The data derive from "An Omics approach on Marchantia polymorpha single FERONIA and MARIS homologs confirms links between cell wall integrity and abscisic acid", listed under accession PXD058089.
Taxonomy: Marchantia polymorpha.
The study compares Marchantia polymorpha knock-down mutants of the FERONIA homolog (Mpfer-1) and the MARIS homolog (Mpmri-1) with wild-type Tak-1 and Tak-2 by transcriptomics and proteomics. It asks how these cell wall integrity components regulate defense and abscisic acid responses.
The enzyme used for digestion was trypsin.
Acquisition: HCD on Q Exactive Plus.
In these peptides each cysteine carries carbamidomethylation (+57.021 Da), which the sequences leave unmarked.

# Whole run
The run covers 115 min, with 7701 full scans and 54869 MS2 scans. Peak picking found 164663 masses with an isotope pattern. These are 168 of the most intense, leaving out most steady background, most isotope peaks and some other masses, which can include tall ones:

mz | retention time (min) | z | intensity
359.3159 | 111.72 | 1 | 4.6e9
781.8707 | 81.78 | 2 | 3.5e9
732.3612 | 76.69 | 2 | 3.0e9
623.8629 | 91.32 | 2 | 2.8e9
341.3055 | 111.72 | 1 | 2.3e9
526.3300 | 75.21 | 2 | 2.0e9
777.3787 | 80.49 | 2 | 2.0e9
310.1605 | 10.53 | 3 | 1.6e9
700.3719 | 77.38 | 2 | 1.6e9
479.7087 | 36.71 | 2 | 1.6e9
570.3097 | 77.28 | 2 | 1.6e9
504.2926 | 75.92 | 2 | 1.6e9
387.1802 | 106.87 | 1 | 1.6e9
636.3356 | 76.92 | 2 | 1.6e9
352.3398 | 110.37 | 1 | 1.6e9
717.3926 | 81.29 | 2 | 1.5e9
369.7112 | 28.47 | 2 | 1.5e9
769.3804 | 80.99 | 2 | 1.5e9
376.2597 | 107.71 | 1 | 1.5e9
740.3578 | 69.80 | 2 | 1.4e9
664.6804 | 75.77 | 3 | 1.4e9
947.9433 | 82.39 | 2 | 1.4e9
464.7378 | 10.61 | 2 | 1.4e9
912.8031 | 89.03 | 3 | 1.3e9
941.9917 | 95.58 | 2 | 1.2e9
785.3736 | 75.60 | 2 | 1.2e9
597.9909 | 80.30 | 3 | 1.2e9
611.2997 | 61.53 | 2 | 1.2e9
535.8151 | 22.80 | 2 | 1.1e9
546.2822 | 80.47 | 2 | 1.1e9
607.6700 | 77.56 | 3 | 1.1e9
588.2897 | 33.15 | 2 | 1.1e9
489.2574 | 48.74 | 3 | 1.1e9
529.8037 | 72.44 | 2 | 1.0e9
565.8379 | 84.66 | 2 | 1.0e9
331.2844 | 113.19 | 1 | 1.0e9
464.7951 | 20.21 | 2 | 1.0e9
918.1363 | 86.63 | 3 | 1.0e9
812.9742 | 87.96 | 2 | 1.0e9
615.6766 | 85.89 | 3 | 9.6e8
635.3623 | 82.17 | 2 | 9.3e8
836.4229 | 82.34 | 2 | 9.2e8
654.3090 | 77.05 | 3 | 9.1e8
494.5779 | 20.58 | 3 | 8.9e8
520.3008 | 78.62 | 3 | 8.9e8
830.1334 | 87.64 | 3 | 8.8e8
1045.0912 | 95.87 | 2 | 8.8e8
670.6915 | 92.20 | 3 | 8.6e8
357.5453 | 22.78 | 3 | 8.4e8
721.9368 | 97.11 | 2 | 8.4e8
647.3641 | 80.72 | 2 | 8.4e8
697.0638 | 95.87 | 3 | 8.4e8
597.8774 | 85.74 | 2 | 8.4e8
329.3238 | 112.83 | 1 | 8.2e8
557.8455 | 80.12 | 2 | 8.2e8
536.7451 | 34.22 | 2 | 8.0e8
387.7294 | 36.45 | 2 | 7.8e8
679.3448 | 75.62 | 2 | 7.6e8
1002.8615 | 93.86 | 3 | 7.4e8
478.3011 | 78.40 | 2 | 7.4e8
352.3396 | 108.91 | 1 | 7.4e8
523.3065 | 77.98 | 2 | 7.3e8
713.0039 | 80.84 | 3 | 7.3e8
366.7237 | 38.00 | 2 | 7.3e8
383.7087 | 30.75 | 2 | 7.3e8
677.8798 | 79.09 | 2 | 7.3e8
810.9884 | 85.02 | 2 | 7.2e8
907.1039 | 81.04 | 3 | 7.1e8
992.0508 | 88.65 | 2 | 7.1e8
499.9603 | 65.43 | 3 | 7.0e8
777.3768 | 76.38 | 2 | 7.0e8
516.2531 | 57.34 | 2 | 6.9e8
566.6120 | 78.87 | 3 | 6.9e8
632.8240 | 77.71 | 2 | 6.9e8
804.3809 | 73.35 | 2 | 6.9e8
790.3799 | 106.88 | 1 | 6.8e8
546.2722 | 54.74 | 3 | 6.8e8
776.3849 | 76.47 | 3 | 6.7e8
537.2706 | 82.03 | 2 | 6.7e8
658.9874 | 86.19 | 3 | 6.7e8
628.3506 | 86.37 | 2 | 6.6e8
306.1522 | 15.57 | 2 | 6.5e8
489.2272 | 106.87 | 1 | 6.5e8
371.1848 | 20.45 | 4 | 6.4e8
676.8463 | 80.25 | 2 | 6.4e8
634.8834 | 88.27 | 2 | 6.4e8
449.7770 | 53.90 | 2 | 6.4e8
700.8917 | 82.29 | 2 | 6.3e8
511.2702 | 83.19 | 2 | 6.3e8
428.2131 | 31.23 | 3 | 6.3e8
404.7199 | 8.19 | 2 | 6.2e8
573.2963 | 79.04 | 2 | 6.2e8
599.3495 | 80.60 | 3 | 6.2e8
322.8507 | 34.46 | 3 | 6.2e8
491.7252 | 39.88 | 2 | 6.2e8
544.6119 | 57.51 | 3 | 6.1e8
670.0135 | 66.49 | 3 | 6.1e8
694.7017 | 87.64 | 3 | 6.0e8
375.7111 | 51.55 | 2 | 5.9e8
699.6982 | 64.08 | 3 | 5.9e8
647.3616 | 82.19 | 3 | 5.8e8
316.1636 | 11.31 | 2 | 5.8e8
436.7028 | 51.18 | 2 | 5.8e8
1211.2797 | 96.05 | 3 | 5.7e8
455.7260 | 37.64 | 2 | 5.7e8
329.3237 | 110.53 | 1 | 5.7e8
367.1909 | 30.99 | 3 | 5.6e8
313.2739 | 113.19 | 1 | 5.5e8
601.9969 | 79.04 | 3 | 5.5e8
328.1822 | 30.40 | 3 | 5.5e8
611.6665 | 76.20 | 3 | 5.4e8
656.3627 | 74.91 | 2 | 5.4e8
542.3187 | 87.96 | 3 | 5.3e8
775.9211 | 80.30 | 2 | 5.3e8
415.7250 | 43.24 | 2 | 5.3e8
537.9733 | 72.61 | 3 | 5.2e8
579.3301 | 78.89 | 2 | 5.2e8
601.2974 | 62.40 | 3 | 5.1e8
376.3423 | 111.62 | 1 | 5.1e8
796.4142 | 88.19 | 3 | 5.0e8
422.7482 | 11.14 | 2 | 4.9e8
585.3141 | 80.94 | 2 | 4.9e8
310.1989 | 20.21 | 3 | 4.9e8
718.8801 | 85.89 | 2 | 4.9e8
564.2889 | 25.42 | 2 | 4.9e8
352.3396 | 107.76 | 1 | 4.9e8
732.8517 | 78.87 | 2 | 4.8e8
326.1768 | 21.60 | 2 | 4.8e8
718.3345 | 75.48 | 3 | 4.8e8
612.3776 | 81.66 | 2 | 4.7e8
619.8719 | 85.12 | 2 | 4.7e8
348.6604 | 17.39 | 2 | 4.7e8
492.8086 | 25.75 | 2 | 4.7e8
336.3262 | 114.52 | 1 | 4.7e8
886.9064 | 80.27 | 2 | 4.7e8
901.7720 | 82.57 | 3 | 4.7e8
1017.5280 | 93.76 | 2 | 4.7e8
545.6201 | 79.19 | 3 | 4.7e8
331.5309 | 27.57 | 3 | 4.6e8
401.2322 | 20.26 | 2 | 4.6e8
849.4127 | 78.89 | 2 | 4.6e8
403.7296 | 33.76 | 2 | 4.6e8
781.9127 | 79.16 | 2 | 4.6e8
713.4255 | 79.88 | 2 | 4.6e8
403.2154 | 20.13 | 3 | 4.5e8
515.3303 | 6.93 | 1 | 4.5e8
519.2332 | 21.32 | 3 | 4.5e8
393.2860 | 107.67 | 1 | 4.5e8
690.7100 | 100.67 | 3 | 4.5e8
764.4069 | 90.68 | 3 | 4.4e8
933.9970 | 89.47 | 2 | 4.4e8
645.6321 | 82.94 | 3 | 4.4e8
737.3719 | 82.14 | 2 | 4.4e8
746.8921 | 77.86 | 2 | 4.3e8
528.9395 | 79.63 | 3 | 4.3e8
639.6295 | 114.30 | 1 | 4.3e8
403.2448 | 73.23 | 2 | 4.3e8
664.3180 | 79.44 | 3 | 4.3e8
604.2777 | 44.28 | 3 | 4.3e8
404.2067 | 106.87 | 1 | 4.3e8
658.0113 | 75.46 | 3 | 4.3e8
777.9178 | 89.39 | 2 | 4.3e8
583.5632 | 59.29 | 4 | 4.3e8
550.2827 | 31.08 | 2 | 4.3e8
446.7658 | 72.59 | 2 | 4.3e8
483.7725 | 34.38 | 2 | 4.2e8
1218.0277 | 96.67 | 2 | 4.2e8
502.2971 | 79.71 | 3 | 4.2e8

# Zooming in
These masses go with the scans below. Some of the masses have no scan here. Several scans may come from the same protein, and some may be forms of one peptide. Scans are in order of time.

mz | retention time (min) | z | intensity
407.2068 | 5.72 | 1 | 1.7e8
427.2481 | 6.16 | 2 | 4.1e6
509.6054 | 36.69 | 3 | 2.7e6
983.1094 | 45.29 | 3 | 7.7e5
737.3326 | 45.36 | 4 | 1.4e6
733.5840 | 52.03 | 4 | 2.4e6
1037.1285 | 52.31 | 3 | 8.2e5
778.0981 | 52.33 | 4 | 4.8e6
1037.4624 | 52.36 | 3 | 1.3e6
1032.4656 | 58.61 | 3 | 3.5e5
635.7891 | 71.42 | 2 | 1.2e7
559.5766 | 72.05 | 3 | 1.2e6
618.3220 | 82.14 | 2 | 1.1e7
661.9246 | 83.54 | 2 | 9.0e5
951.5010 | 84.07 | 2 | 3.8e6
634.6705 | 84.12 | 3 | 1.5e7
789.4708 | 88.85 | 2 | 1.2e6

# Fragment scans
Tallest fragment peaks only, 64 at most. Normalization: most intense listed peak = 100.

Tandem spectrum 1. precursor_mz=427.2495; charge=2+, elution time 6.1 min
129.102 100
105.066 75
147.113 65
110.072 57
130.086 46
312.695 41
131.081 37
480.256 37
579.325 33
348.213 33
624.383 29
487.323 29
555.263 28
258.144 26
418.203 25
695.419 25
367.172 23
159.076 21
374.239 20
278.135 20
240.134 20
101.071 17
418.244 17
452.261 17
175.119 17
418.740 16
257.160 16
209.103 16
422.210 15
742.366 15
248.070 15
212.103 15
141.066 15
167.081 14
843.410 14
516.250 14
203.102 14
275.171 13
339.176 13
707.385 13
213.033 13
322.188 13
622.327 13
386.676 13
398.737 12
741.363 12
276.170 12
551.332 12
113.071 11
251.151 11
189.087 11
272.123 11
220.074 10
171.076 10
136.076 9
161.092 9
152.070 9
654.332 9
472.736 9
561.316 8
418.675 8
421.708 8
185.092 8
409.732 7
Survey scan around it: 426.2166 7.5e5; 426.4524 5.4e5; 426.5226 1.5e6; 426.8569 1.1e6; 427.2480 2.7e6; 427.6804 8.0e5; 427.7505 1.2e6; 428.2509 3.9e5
Peak assignments: y1 147.113, y2 275.171, y3 374.239, y4 487.323, y5 624.383, y5++ 312.695, y6 695.419, y6++ 348.213, y7++ 398.737, b2 159.076, b4 367.172, b5 480.256, b6 579.325, b7 707.385, y1-H2O 129.102, y1-NH3 130.086, y2-H2O 257.160, y2-NH3 258.144, b2-H2O 141.066, b3-H2O 212.103, b6-H2O 561.316, a2 131.081, a4 339.176, a5 452.261, a6 551.332, precursor-H2O++ 418.244, internal-AH 209.103, internal-HL 251.151, internal-AHL 322.188, Q immonium 101.071, H immonium 110.072
First choice: GTAHLVQK
Estimated confidence: 0.99
Source protein: Uncharacterized protein (AXG93_632s1170, A0A176WHR2)
Probably mixed in: SCSTTSVHGGER (3+), giving y1 175.119, b2 248.070, y4 418.203, y5 555.263, y6 654.332, y7 741.363

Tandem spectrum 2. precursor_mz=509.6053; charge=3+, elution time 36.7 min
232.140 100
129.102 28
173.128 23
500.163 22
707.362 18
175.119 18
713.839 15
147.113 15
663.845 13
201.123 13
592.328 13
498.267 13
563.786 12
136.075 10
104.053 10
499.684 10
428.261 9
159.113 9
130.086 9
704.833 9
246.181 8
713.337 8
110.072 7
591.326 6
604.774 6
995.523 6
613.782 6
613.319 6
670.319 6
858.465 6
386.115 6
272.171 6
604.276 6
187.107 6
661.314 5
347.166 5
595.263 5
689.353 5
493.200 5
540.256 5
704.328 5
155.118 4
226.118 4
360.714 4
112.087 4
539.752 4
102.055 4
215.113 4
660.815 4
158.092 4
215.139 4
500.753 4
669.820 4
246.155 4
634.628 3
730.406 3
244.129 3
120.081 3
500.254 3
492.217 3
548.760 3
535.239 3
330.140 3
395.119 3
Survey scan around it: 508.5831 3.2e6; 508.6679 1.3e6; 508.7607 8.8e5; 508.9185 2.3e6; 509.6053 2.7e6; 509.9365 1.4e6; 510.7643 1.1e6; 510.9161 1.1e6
Peak assignments: y1 147.113, y2 246.181, y3++ 173.128, y6 730.406, y7 858.465, y8 995.523, y8++ 498.267, y9++ 563.786, y10++ 613.319, y11++ 663.845, y12++ 707.362, b2 201.123, y1-H2O 129.102, y1-NH3 130.086, E immonium 102.055, M immonium 104.053, H immonium 110.072
First choice: LSTVMHQQQEVVK
Estimated confidence: 0.99
Source protein: Dolichyl-diphosphooligosaccharide--protein glycosyltransferase subunit KCP2 (Mp_1g11160, A0AAF6ANX3)

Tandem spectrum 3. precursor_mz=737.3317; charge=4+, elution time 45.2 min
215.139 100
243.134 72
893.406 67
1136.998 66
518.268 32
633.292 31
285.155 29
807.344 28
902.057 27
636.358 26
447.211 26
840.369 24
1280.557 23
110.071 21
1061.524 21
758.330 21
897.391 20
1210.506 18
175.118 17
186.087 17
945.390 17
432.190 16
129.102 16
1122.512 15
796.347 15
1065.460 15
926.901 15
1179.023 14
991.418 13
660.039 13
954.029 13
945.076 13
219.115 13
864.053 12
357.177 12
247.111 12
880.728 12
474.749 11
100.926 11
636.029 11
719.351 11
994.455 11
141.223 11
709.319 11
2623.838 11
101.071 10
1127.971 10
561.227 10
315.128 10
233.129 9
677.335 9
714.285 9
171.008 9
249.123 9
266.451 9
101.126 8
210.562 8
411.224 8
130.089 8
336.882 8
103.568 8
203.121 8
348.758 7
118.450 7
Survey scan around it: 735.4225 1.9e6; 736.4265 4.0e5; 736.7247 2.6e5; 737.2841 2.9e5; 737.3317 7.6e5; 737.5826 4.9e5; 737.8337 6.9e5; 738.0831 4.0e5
Peak assignments: y1 175.118, y5 518.268, y6 633.292, y7 796.347, y8 893.406, y8++ 447.211, y9 994.455, y11 1122.512, y14++ 709.319, y18++ 926.901, y19++ 991.418, y22++ 1136.998, y22+++ 758.330, y23++ 1210.506, y23+++ 807.344, y24+++ 840.369, y25+++ 864.053, y26+++ 902.057, y27+++ 945.076, b2 243.134, b3 357.177, a2 215.139, internal-NA 186.087, internal-VM(ox)-CO 219.115, internal-VM(ox) 247.111, internal-NAV 285.155, internal-ENA 315.128, internal-NAVM(ox) 432.190, internal-PYDAN 561.227, H immonium 110.071
First choice: IENAVM(ox)PGHEYGNTHGTGATPYDANTGR
Estimated confidence: 0.99
Source protein: Dehydrin (AXG93_625s1060, A0A176VD69)

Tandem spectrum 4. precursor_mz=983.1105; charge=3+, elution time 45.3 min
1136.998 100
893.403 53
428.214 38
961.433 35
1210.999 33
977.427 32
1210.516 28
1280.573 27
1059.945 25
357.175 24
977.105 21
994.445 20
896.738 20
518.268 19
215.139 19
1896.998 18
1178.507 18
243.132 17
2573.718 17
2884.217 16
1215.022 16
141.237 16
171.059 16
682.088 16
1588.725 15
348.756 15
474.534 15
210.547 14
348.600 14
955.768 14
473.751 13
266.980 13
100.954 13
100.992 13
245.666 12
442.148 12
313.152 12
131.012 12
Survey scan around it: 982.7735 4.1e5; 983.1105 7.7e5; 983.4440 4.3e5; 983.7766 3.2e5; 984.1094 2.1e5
Peak assignments: y5 518.268, y8 893.403, y9 994.445, y13 1280.573, y20++ 1059.945, y22++ 1136.998, y23++ 1210.516, b2 243.132, b3 357.175, b4 428.214, b23++ 1215.022, y9-NH3 977.427, a2 215.139, precursor-CH4SO+++ 961.433, precursor-NH3+++ 977.105
First choice: IENAVM(ox)PGHEYGNTHGTGATPYDANTGR selected as M+1
Estimated confidence: 0.90
Source protein: Dehydrin (AXG93_625s1060, A0A176VD69)

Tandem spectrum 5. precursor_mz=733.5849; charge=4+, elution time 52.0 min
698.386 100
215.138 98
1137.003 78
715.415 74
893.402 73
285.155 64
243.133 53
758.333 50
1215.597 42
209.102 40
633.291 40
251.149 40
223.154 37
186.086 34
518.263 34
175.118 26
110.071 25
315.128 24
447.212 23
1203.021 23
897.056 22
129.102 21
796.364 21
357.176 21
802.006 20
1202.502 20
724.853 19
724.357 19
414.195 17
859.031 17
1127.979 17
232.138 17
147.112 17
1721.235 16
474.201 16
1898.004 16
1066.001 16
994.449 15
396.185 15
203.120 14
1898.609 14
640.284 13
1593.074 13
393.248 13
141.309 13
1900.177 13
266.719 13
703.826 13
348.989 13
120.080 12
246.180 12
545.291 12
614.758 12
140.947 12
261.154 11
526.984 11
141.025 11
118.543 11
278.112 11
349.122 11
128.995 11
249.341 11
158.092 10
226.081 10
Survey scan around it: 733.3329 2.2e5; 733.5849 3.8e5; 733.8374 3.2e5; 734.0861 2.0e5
Peak assignments: y1 175.118, y2 232.138, y5 518.263, y6 633.291, y7 796.364, y8 893.402, y8++ 447.212, y9 994.449, y22++ 1137.003, y22+++ 758.333, y23++ 1202.502, y23+++ 802.006, b2 243.133, b3 357.176, y1-NH3 158.092, y22-H2O++ 1127.979, a2 215.138, internal-NAV 285.155, internal-ENA 315.128, internal-ENAV 414.195, H immonium 110.071
First choice: IENAVMPGHEYGNTHGTGATPYDANTGR selected as M+1
Estimated confidence: 0.90
Source protein: Dehydrin (AXG93_625s1060, A0A176VD69)

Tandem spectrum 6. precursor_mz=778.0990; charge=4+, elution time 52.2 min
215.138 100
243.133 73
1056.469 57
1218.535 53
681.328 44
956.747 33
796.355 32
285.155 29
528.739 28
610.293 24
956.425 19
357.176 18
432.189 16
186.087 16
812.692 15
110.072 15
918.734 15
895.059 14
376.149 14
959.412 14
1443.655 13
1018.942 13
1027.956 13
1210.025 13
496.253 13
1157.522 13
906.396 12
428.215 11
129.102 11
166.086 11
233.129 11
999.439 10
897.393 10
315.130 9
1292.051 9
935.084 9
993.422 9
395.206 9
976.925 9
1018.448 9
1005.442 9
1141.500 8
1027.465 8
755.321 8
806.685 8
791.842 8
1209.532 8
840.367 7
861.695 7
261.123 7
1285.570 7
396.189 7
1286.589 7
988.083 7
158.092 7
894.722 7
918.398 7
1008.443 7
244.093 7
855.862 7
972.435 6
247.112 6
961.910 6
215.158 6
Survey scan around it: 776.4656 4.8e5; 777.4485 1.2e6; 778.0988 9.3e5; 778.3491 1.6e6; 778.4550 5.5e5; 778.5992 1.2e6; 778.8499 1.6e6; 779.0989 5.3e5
Relative to scan 3, the neutral mass is about 163.07 Da heavier. The peaks in common include scan 3's b2 and b3. Moved by the same mass, divided by the ion's charge: that scan's y5 to 681.328 (y6 here), y6 to 796.355 (y7 here), y7 to 959.412 (y8 here), y8 to 1056.469 (y9 here), y8++ to 528.739 (y9++ here).
Peak assignments: y3 395.206, y4 496.253, y5 610.293, y6 681.328, y7 796.355, y8 959.412, y9 1056.469, y9++ 528.739, y10 1157.522, y12 1285.570, y14 1443.655, y19++ 1008.443, y21++ 1141.500, y23++ 1218.535, y23+++ 812.692, y24++ 1292.051, y24+++ 861.695, y25+++ 894.722, y26+++ 918.398, y27+++ 956.425, y28+++ 999.439, b2 243.133, b3 357.176, b4 428.215, b19++ 976.925, b20++ 1027.465, y23-H2O++ 1209.532, y23-NH3++ 1210.025, b20-H2O++ 1018.448, b20-NH3++ 1018.942, a2 215.138, internal-NA-CO 158.092, internal-NA 186.087, internal-PY-CO 233.129, internal-EN 244.093, internal-VM(ox) 247.112, internal-PY 261.123, internal-NAV 285.155, internal-ENA 315.130, internal-PYD 376.149, internal-NAVM(ox) 432.189, H immonium 110.072, y25+++ M+1 895.059, y26+++ M+1 918.734
First choice: IENAVM(ox)PGHEYGNTHGTGATPYDANTGRY
Estimated confidence: 0.99
Source protein: Dehydrin (AXG93_625s1060, A0A176VD69)

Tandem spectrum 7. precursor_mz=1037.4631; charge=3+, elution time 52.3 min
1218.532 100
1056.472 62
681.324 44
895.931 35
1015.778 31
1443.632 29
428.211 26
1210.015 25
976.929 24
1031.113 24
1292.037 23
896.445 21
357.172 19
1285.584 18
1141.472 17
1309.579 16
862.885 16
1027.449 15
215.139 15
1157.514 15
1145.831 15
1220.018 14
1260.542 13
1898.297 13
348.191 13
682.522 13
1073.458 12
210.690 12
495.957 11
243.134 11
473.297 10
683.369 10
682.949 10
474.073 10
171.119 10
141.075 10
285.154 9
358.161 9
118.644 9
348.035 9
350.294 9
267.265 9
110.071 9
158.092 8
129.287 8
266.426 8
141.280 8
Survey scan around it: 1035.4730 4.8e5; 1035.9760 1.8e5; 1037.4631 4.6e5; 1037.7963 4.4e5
Peak assignments: y6 681.324, y9 1056.472, y10 1157.514, y12 1285.584, y14 1443.632, y21++ 1141.472, y23++ 1218.532, y24++ 1292.037, b2 243.134, b3 357.172, b4 428.211, b19++ 976.929, b20++ 1027.449, y23-NH3++ 1210.015, a2 215.139, precursor-H2O+++ 1031.113, internal-NAV 285.154, H immonium 110.071
First choice: IENAVM(ox)PGHEYGNTHGTGATPYDANTGRY selected as M+1
Estimated confidence: 0.90
Source protein: Dehydrin (AXG93_625s1060, A0A176VD69)

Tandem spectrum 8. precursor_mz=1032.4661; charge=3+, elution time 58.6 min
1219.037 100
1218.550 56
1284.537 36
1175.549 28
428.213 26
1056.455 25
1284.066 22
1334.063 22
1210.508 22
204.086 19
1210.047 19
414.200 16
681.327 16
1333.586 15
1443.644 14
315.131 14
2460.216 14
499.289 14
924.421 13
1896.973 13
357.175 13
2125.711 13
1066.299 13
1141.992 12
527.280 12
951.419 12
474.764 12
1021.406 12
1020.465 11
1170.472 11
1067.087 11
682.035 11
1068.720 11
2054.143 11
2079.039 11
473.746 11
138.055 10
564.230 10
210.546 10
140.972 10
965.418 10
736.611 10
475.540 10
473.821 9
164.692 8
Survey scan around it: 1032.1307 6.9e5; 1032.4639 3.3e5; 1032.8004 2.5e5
Peak assignments: y6 681.327, y9 1056.455, y14 1443.644, y21++ 1141.992, y23++ 1219.037, y24++ 1284.537, y25++ 1334.063, b3 357.175, b4 428.213, b5 527.280, y23-NH3++ 1210.508, internal-ENA 315.131
First choice: IENAVMPGHEYGN(deam)THGTGATPYDANTGRY selected as M+1
Estimated confidence: 0.75
Also possible: IENAVMPGHEYGNTHGTGATPYDANTGRY selected as M+2 - 0.15
Deamidation and a 13C precursor both add about 1 Da.
Source protein: Dehydrin (AXG93_625s1060, A0A176VD69)

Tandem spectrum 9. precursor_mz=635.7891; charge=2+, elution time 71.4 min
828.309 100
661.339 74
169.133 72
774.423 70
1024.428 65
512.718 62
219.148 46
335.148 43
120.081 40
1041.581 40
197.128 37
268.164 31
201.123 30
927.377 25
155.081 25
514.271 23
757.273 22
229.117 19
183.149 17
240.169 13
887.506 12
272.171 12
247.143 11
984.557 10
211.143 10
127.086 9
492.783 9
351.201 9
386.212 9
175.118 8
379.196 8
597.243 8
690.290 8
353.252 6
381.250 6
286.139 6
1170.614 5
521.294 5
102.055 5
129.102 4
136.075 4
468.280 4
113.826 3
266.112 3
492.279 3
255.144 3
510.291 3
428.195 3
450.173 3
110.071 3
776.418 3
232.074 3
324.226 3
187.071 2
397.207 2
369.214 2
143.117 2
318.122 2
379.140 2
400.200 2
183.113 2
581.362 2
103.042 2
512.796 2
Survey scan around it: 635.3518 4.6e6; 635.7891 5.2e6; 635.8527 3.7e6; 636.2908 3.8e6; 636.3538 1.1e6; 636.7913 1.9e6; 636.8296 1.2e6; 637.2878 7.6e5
Peak assignments: y1 175.118, y2 335.148, y3 450.173, y4 597.243, y5 757.273, y5++ 379.140, y6 828.309, y7 927.377, y8 1024.428, y8++ 512.718, b2 247.143, y2-NH3 318.122, a2 219.148, internal-VP-CO 169.133, internal-VP 197.128, internal-AC 232.074, internal-PVA 268.164, internal-PVAC 428.195, internal-PVACFD 690.290, F immonium 120.081
First choice: FVPVACFDCR
Estimated confidence: 0.99
Source protein: Uncharacterized protein (AXG93_632s1170, A0A176WHR2)
Probably mixed in: VEGPILFQNPR (2+), giving b2 229.117, y2 272.171, b3 286.139, y3 386.212, y4 514.271, y5 661.339, y6 774.423, y7 887.506, y8 984.557, y9 1041.581, y10 1170.614

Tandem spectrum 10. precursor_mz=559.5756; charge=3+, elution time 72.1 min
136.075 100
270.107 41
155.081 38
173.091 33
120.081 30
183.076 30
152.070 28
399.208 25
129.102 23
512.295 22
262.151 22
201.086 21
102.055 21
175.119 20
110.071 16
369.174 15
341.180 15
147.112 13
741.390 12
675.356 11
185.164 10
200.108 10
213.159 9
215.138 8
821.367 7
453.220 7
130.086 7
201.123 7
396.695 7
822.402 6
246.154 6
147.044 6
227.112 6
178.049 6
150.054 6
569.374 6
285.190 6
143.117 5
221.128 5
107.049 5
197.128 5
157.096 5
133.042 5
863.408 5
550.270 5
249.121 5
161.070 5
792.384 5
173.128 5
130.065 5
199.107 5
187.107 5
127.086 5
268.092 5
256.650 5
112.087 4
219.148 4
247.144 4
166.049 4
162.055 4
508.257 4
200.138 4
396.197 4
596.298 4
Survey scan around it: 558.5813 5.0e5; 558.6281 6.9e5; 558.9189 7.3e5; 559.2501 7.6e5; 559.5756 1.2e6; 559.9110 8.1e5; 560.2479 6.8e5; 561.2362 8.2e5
Peak assignments: -
First choice: unidentified

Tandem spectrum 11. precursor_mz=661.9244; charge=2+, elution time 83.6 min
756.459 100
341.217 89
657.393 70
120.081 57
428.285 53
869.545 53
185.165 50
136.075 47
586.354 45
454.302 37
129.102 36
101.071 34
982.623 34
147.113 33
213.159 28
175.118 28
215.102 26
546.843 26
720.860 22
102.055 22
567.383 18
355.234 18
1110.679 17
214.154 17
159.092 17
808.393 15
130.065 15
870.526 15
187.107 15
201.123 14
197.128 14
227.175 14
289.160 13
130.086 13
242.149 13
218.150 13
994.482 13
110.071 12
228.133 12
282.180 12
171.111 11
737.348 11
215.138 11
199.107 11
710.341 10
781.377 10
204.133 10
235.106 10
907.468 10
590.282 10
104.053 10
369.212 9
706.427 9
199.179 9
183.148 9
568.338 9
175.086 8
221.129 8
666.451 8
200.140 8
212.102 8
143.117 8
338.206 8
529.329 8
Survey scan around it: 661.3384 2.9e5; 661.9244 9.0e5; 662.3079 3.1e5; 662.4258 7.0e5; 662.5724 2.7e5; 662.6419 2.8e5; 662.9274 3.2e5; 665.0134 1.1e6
Peak assignments: y1 147.113, y2 218.150, y4 428.285, y5 529.329, y6 586.354, y7 657.393, y8 756.459, y9 869.545, y10 982.623, y11 1110.679, b2 213.159, b3 341.217, b4 454.302, b5 567.383, b6 666.451, y1-H2O 129.102, y1-NH3 130.086, y2-H2O 200.140, y2-NH3 201.123, y6-H2O 568.338, y11-H2O++ 546.843, a2 185.165, internal-VA-CO 143.117, internal-VA 171.111, internal-TP 199.107, internal-LL-CO 199.179, internal-QL-CO 214.154, internal-LL 227.175, internal-VQ 228.133, internal-QL 242.149, internal-PLA 282.180, internal-QLL 355.234, internal-GTPL 369.212, Q immonium 101.071
First choice: LVQLLVAGTPLAK
Estimated confidence: 0.99
Source protein: RING-type E3 ubiquitin transferase (AXG93_2318s1000, A0A176VN66)

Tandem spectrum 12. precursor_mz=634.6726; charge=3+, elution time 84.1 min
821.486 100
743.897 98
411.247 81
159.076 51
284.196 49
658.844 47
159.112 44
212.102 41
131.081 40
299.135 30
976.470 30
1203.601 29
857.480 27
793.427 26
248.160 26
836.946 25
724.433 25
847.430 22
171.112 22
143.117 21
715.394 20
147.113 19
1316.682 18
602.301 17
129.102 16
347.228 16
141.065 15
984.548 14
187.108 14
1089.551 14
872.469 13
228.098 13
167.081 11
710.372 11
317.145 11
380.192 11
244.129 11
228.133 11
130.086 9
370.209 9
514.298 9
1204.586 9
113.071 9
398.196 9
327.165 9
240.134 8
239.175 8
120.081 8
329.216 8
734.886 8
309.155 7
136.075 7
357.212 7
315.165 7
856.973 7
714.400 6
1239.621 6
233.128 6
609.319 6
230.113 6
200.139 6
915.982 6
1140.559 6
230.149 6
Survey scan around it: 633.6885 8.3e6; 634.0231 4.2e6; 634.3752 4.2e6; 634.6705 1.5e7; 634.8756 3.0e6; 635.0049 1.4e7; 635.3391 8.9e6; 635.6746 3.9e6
Peak assignments: y1 147.113, y2 248.160, y3 347.228, y5 609.319, y6 710.372, y7 847.430, y8 976.470, y9 1089.551, y10 1203.601, y10++ 602.301, y11 1316.682, y11++ 658.844, y13++ 743.897, y14++ 793.427, y15++ 836.946, y16++ 872.469, y17++ 915.982, b2 159.076, b3 230.113, b4 317.145, y1-H2O 129.102, y1-NH3 130.086, y2-H2O 230.149, y3-H2O 329.216, y13-H2O++ 734.886, b2-H2O 141.065, b3-H2O 212.102, b4-H2O 299.135, a2 131.081, internal-SV-CO 159.112, internal-SV 187.108, internal-LN-CO 200.139, internal-LN 228.133, internal-SVG 244.129, internal-ASVG 315.165, internal-SVGI 357.212, internal-IEH 380.192, F immonium 120.081
First choice: ASASVGILNIEHTFDVTK
Estimated confidence: 0.99
Source protein: Uncharacterized protein (AXG93_632s1170, A0A176WHR2)
Probably mixed in: GIIYPPIPEIR (2+), giving b2 171.112, b3 284.196, y4 514.298, y6 724.433, y7 821.486, y8 984.548

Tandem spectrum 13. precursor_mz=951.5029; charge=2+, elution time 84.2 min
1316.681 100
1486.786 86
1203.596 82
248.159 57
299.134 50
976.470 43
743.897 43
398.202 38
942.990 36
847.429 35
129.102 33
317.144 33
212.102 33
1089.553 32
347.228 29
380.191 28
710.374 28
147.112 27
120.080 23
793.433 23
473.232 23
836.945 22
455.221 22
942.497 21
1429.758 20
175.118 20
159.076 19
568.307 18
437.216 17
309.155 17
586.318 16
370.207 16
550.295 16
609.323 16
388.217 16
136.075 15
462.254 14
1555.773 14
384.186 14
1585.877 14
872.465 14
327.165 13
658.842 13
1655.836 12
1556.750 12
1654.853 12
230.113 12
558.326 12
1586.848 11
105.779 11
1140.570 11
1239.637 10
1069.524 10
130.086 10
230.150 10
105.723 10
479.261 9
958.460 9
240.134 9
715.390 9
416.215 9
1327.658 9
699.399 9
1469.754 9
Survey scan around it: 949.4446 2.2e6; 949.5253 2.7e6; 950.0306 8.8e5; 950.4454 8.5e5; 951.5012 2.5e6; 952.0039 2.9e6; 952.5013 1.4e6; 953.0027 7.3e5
The same neutral mass as scan 12, at another charge and at about the same time. Recurring here: that scan's y9, y10, y11, y11++, y13++, y14++, y15++ and y16++.
Peak assignments: y1 147.112, y2 248.159, y3 347.228, y4 462.254, y5 609.323, y6 710.374, y7 847.429, y8 976.470, y9 1089.553, y10 1203.596, y11 1316.681, y11++ 658.842, y12 1429.758, y12++ 715.390, y13 1486.786, y13++ 743.897, y14++ 793.433, y15++ 836.945, y16++ 872.465, b2 159.076, b3 230.113, b4 317.144, b5 416.215, b6 473.232, b7 586.318, b8 699.399, b15 1555.773, b16 1654.853, y1-H2O 129.102, y1-NH3 130.086, y2-H2O 230.150, y8-H2O 958.460, y13-NH3 1469.754, b3-H2O 212.102, b4-H2O 299.134, b5-H2O 398.202, b6-H2O 455.221, b7-H2O 568.307, a5 388.217, a7 558.326, precursor-H2O++ 942.497, precursor-NH3++ 942.990, internal-IEH 380.191, F immonium 120.080
First choice: ASASVGILNIEHTFDVTK
Estimated confidence: 0.99
Source protein: Uncharacterized protein (AXG93_632s1170, A0A176WHR2)

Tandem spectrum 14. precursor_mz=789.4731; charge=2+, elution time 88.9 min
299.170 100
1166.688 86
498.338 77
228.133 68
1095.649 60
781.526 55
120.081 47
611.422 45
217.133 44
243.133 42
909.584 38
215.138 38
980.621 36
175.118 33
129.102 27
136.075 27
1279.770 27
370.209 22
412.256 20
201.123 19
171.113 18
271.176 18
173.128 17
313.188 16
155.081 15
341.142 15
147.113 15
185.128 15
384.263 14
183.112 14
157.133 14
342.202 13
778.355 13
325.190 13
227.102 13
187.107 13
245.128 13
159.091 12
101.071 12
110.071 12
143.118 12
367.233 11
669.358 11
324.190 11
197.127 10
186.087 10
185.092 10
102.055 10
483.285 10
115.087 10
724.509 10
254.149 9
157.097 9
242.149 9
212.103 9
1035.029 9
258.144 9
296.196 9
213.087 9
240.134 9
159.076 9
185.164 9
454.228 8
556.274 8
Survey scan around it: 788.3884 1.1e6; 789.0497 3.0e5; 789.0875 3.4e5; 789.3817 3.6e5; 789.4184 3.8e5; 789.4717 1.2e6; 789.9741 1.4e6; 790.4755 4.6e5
Peak assignments: y1 175.118, y4 498.338, y5 611.422, y6 724.509, y7 781.526, y8 909.584, y9 980.621, y10 1095.649, y11 1166.688, y12 1279.770, b3 228.133, b4 299.170, b5 412.256, b8 669.358, y2-NH3 271.176, y3-NH3 384.263, a2 101.071, internal-AV-CO 143.118, internal-AI-CO 157.133, internal-AV 171.113, internal-AI 185.128, internal-QG 186.087, internal-AVA 242.149, internal-AQGI 370.209
First choice: GAVAIADAQGILPIIR
Estimated confidence: 0.99
Source protein: RING-type E3 ubiquitin transferase (AXG93_2318s1000, A0A176VN66)

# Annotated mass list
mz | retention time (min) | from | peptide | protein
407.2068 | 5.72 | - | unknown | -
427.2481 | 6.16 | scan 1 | GTAHLVQK | Uncharacterized protein (A0A176WHR2)
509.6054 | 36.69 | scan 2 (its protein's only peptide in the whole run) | LSTVMHQQQEVVK | Dolichyl-diphosphooligosaccharide--protein glycosyltransferase subunit KCP2 (A0AAF6ANX3) (rests on one peptide)
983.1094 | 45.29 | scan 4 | IENAVM(ox)PGHEYGNTHGTGATPYDANTGR selected as M+1 | Dehydrin (A0A176VD69)
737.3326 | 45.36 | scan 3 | IENAVM(ox)PGHEYGNTHGTGATPYDANTGR | Dehydrin (A0A176VD69)
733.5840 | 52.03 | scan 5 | IENAVMPGHEYGNTHGTGATPYDANTGR selected as M+1 | Dehydrin (A0A176VD69)
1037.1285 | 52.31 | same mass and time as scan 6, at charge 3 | IENAVM(ox)PGHEYGNTHGTGATPYDANTGRY | Dehydrin (A0A176VD69)
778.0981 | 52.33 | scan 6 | IENAVM(ox)PGHEYGNTHGTGATPYDANTGRY | Dehydrin (A0A176VD69)
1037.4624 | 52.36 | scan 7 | IENAVM(ox)PGHEYGNTHGTGATPYDANTGRY selected as M+1 | Dehydrin (A0A176VD69)
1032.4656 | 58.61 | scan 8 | IENAVMPGHEYGN(deam)THGTGATPYDANTGRY selected as M+1 (uncertain) | Dehydrin (A0A176VD69)
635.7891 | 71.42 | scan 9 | FVPVACFDCR | Uncharacterized protein (A0A176WHR2)
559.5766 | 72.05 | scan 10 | unknown | -
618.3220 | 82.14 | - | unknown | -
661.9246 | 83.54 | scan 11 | LVQLLVAGTPLAK | RING-type E3 ubiquitin transferase (A0A176VN66)
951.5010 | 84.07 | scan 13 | ASASVGILNIEHTFDVTK | Uncharacterized protein (A0A176WHR2)
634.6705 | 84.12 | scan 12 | ASASVGILNIEHTFDVTK | Uncharacterized protein (A0A176WHR2)
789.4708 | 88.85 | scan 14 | GAVAIADAQGILPIIR | RING-type E3 ubiquitin transferase (A0A176VN66)

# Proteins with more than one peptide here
- Scans 1, 9, 12 and 13: 3 peptides of Uncharacterized protein (AXG93_632s1170, A0A176WHR2). These scans cover residues 63-70, 100-109 and 149-166 of its 166 residues.
- Scans 3, 4, 5, 6, 7 and 8: 2 peptides of Dehydrin (AXG93_625s1060, A0A176VD69). These scans cover residues 372-400 of its 400 residues.
- Scans 11 and 14: 2 peptides of RING-type E3 ubiquitin transferase (AXG93_2318s1000, A0A176VN66). These scans cover residues 821-833 and 929-944 of its 1014 residues.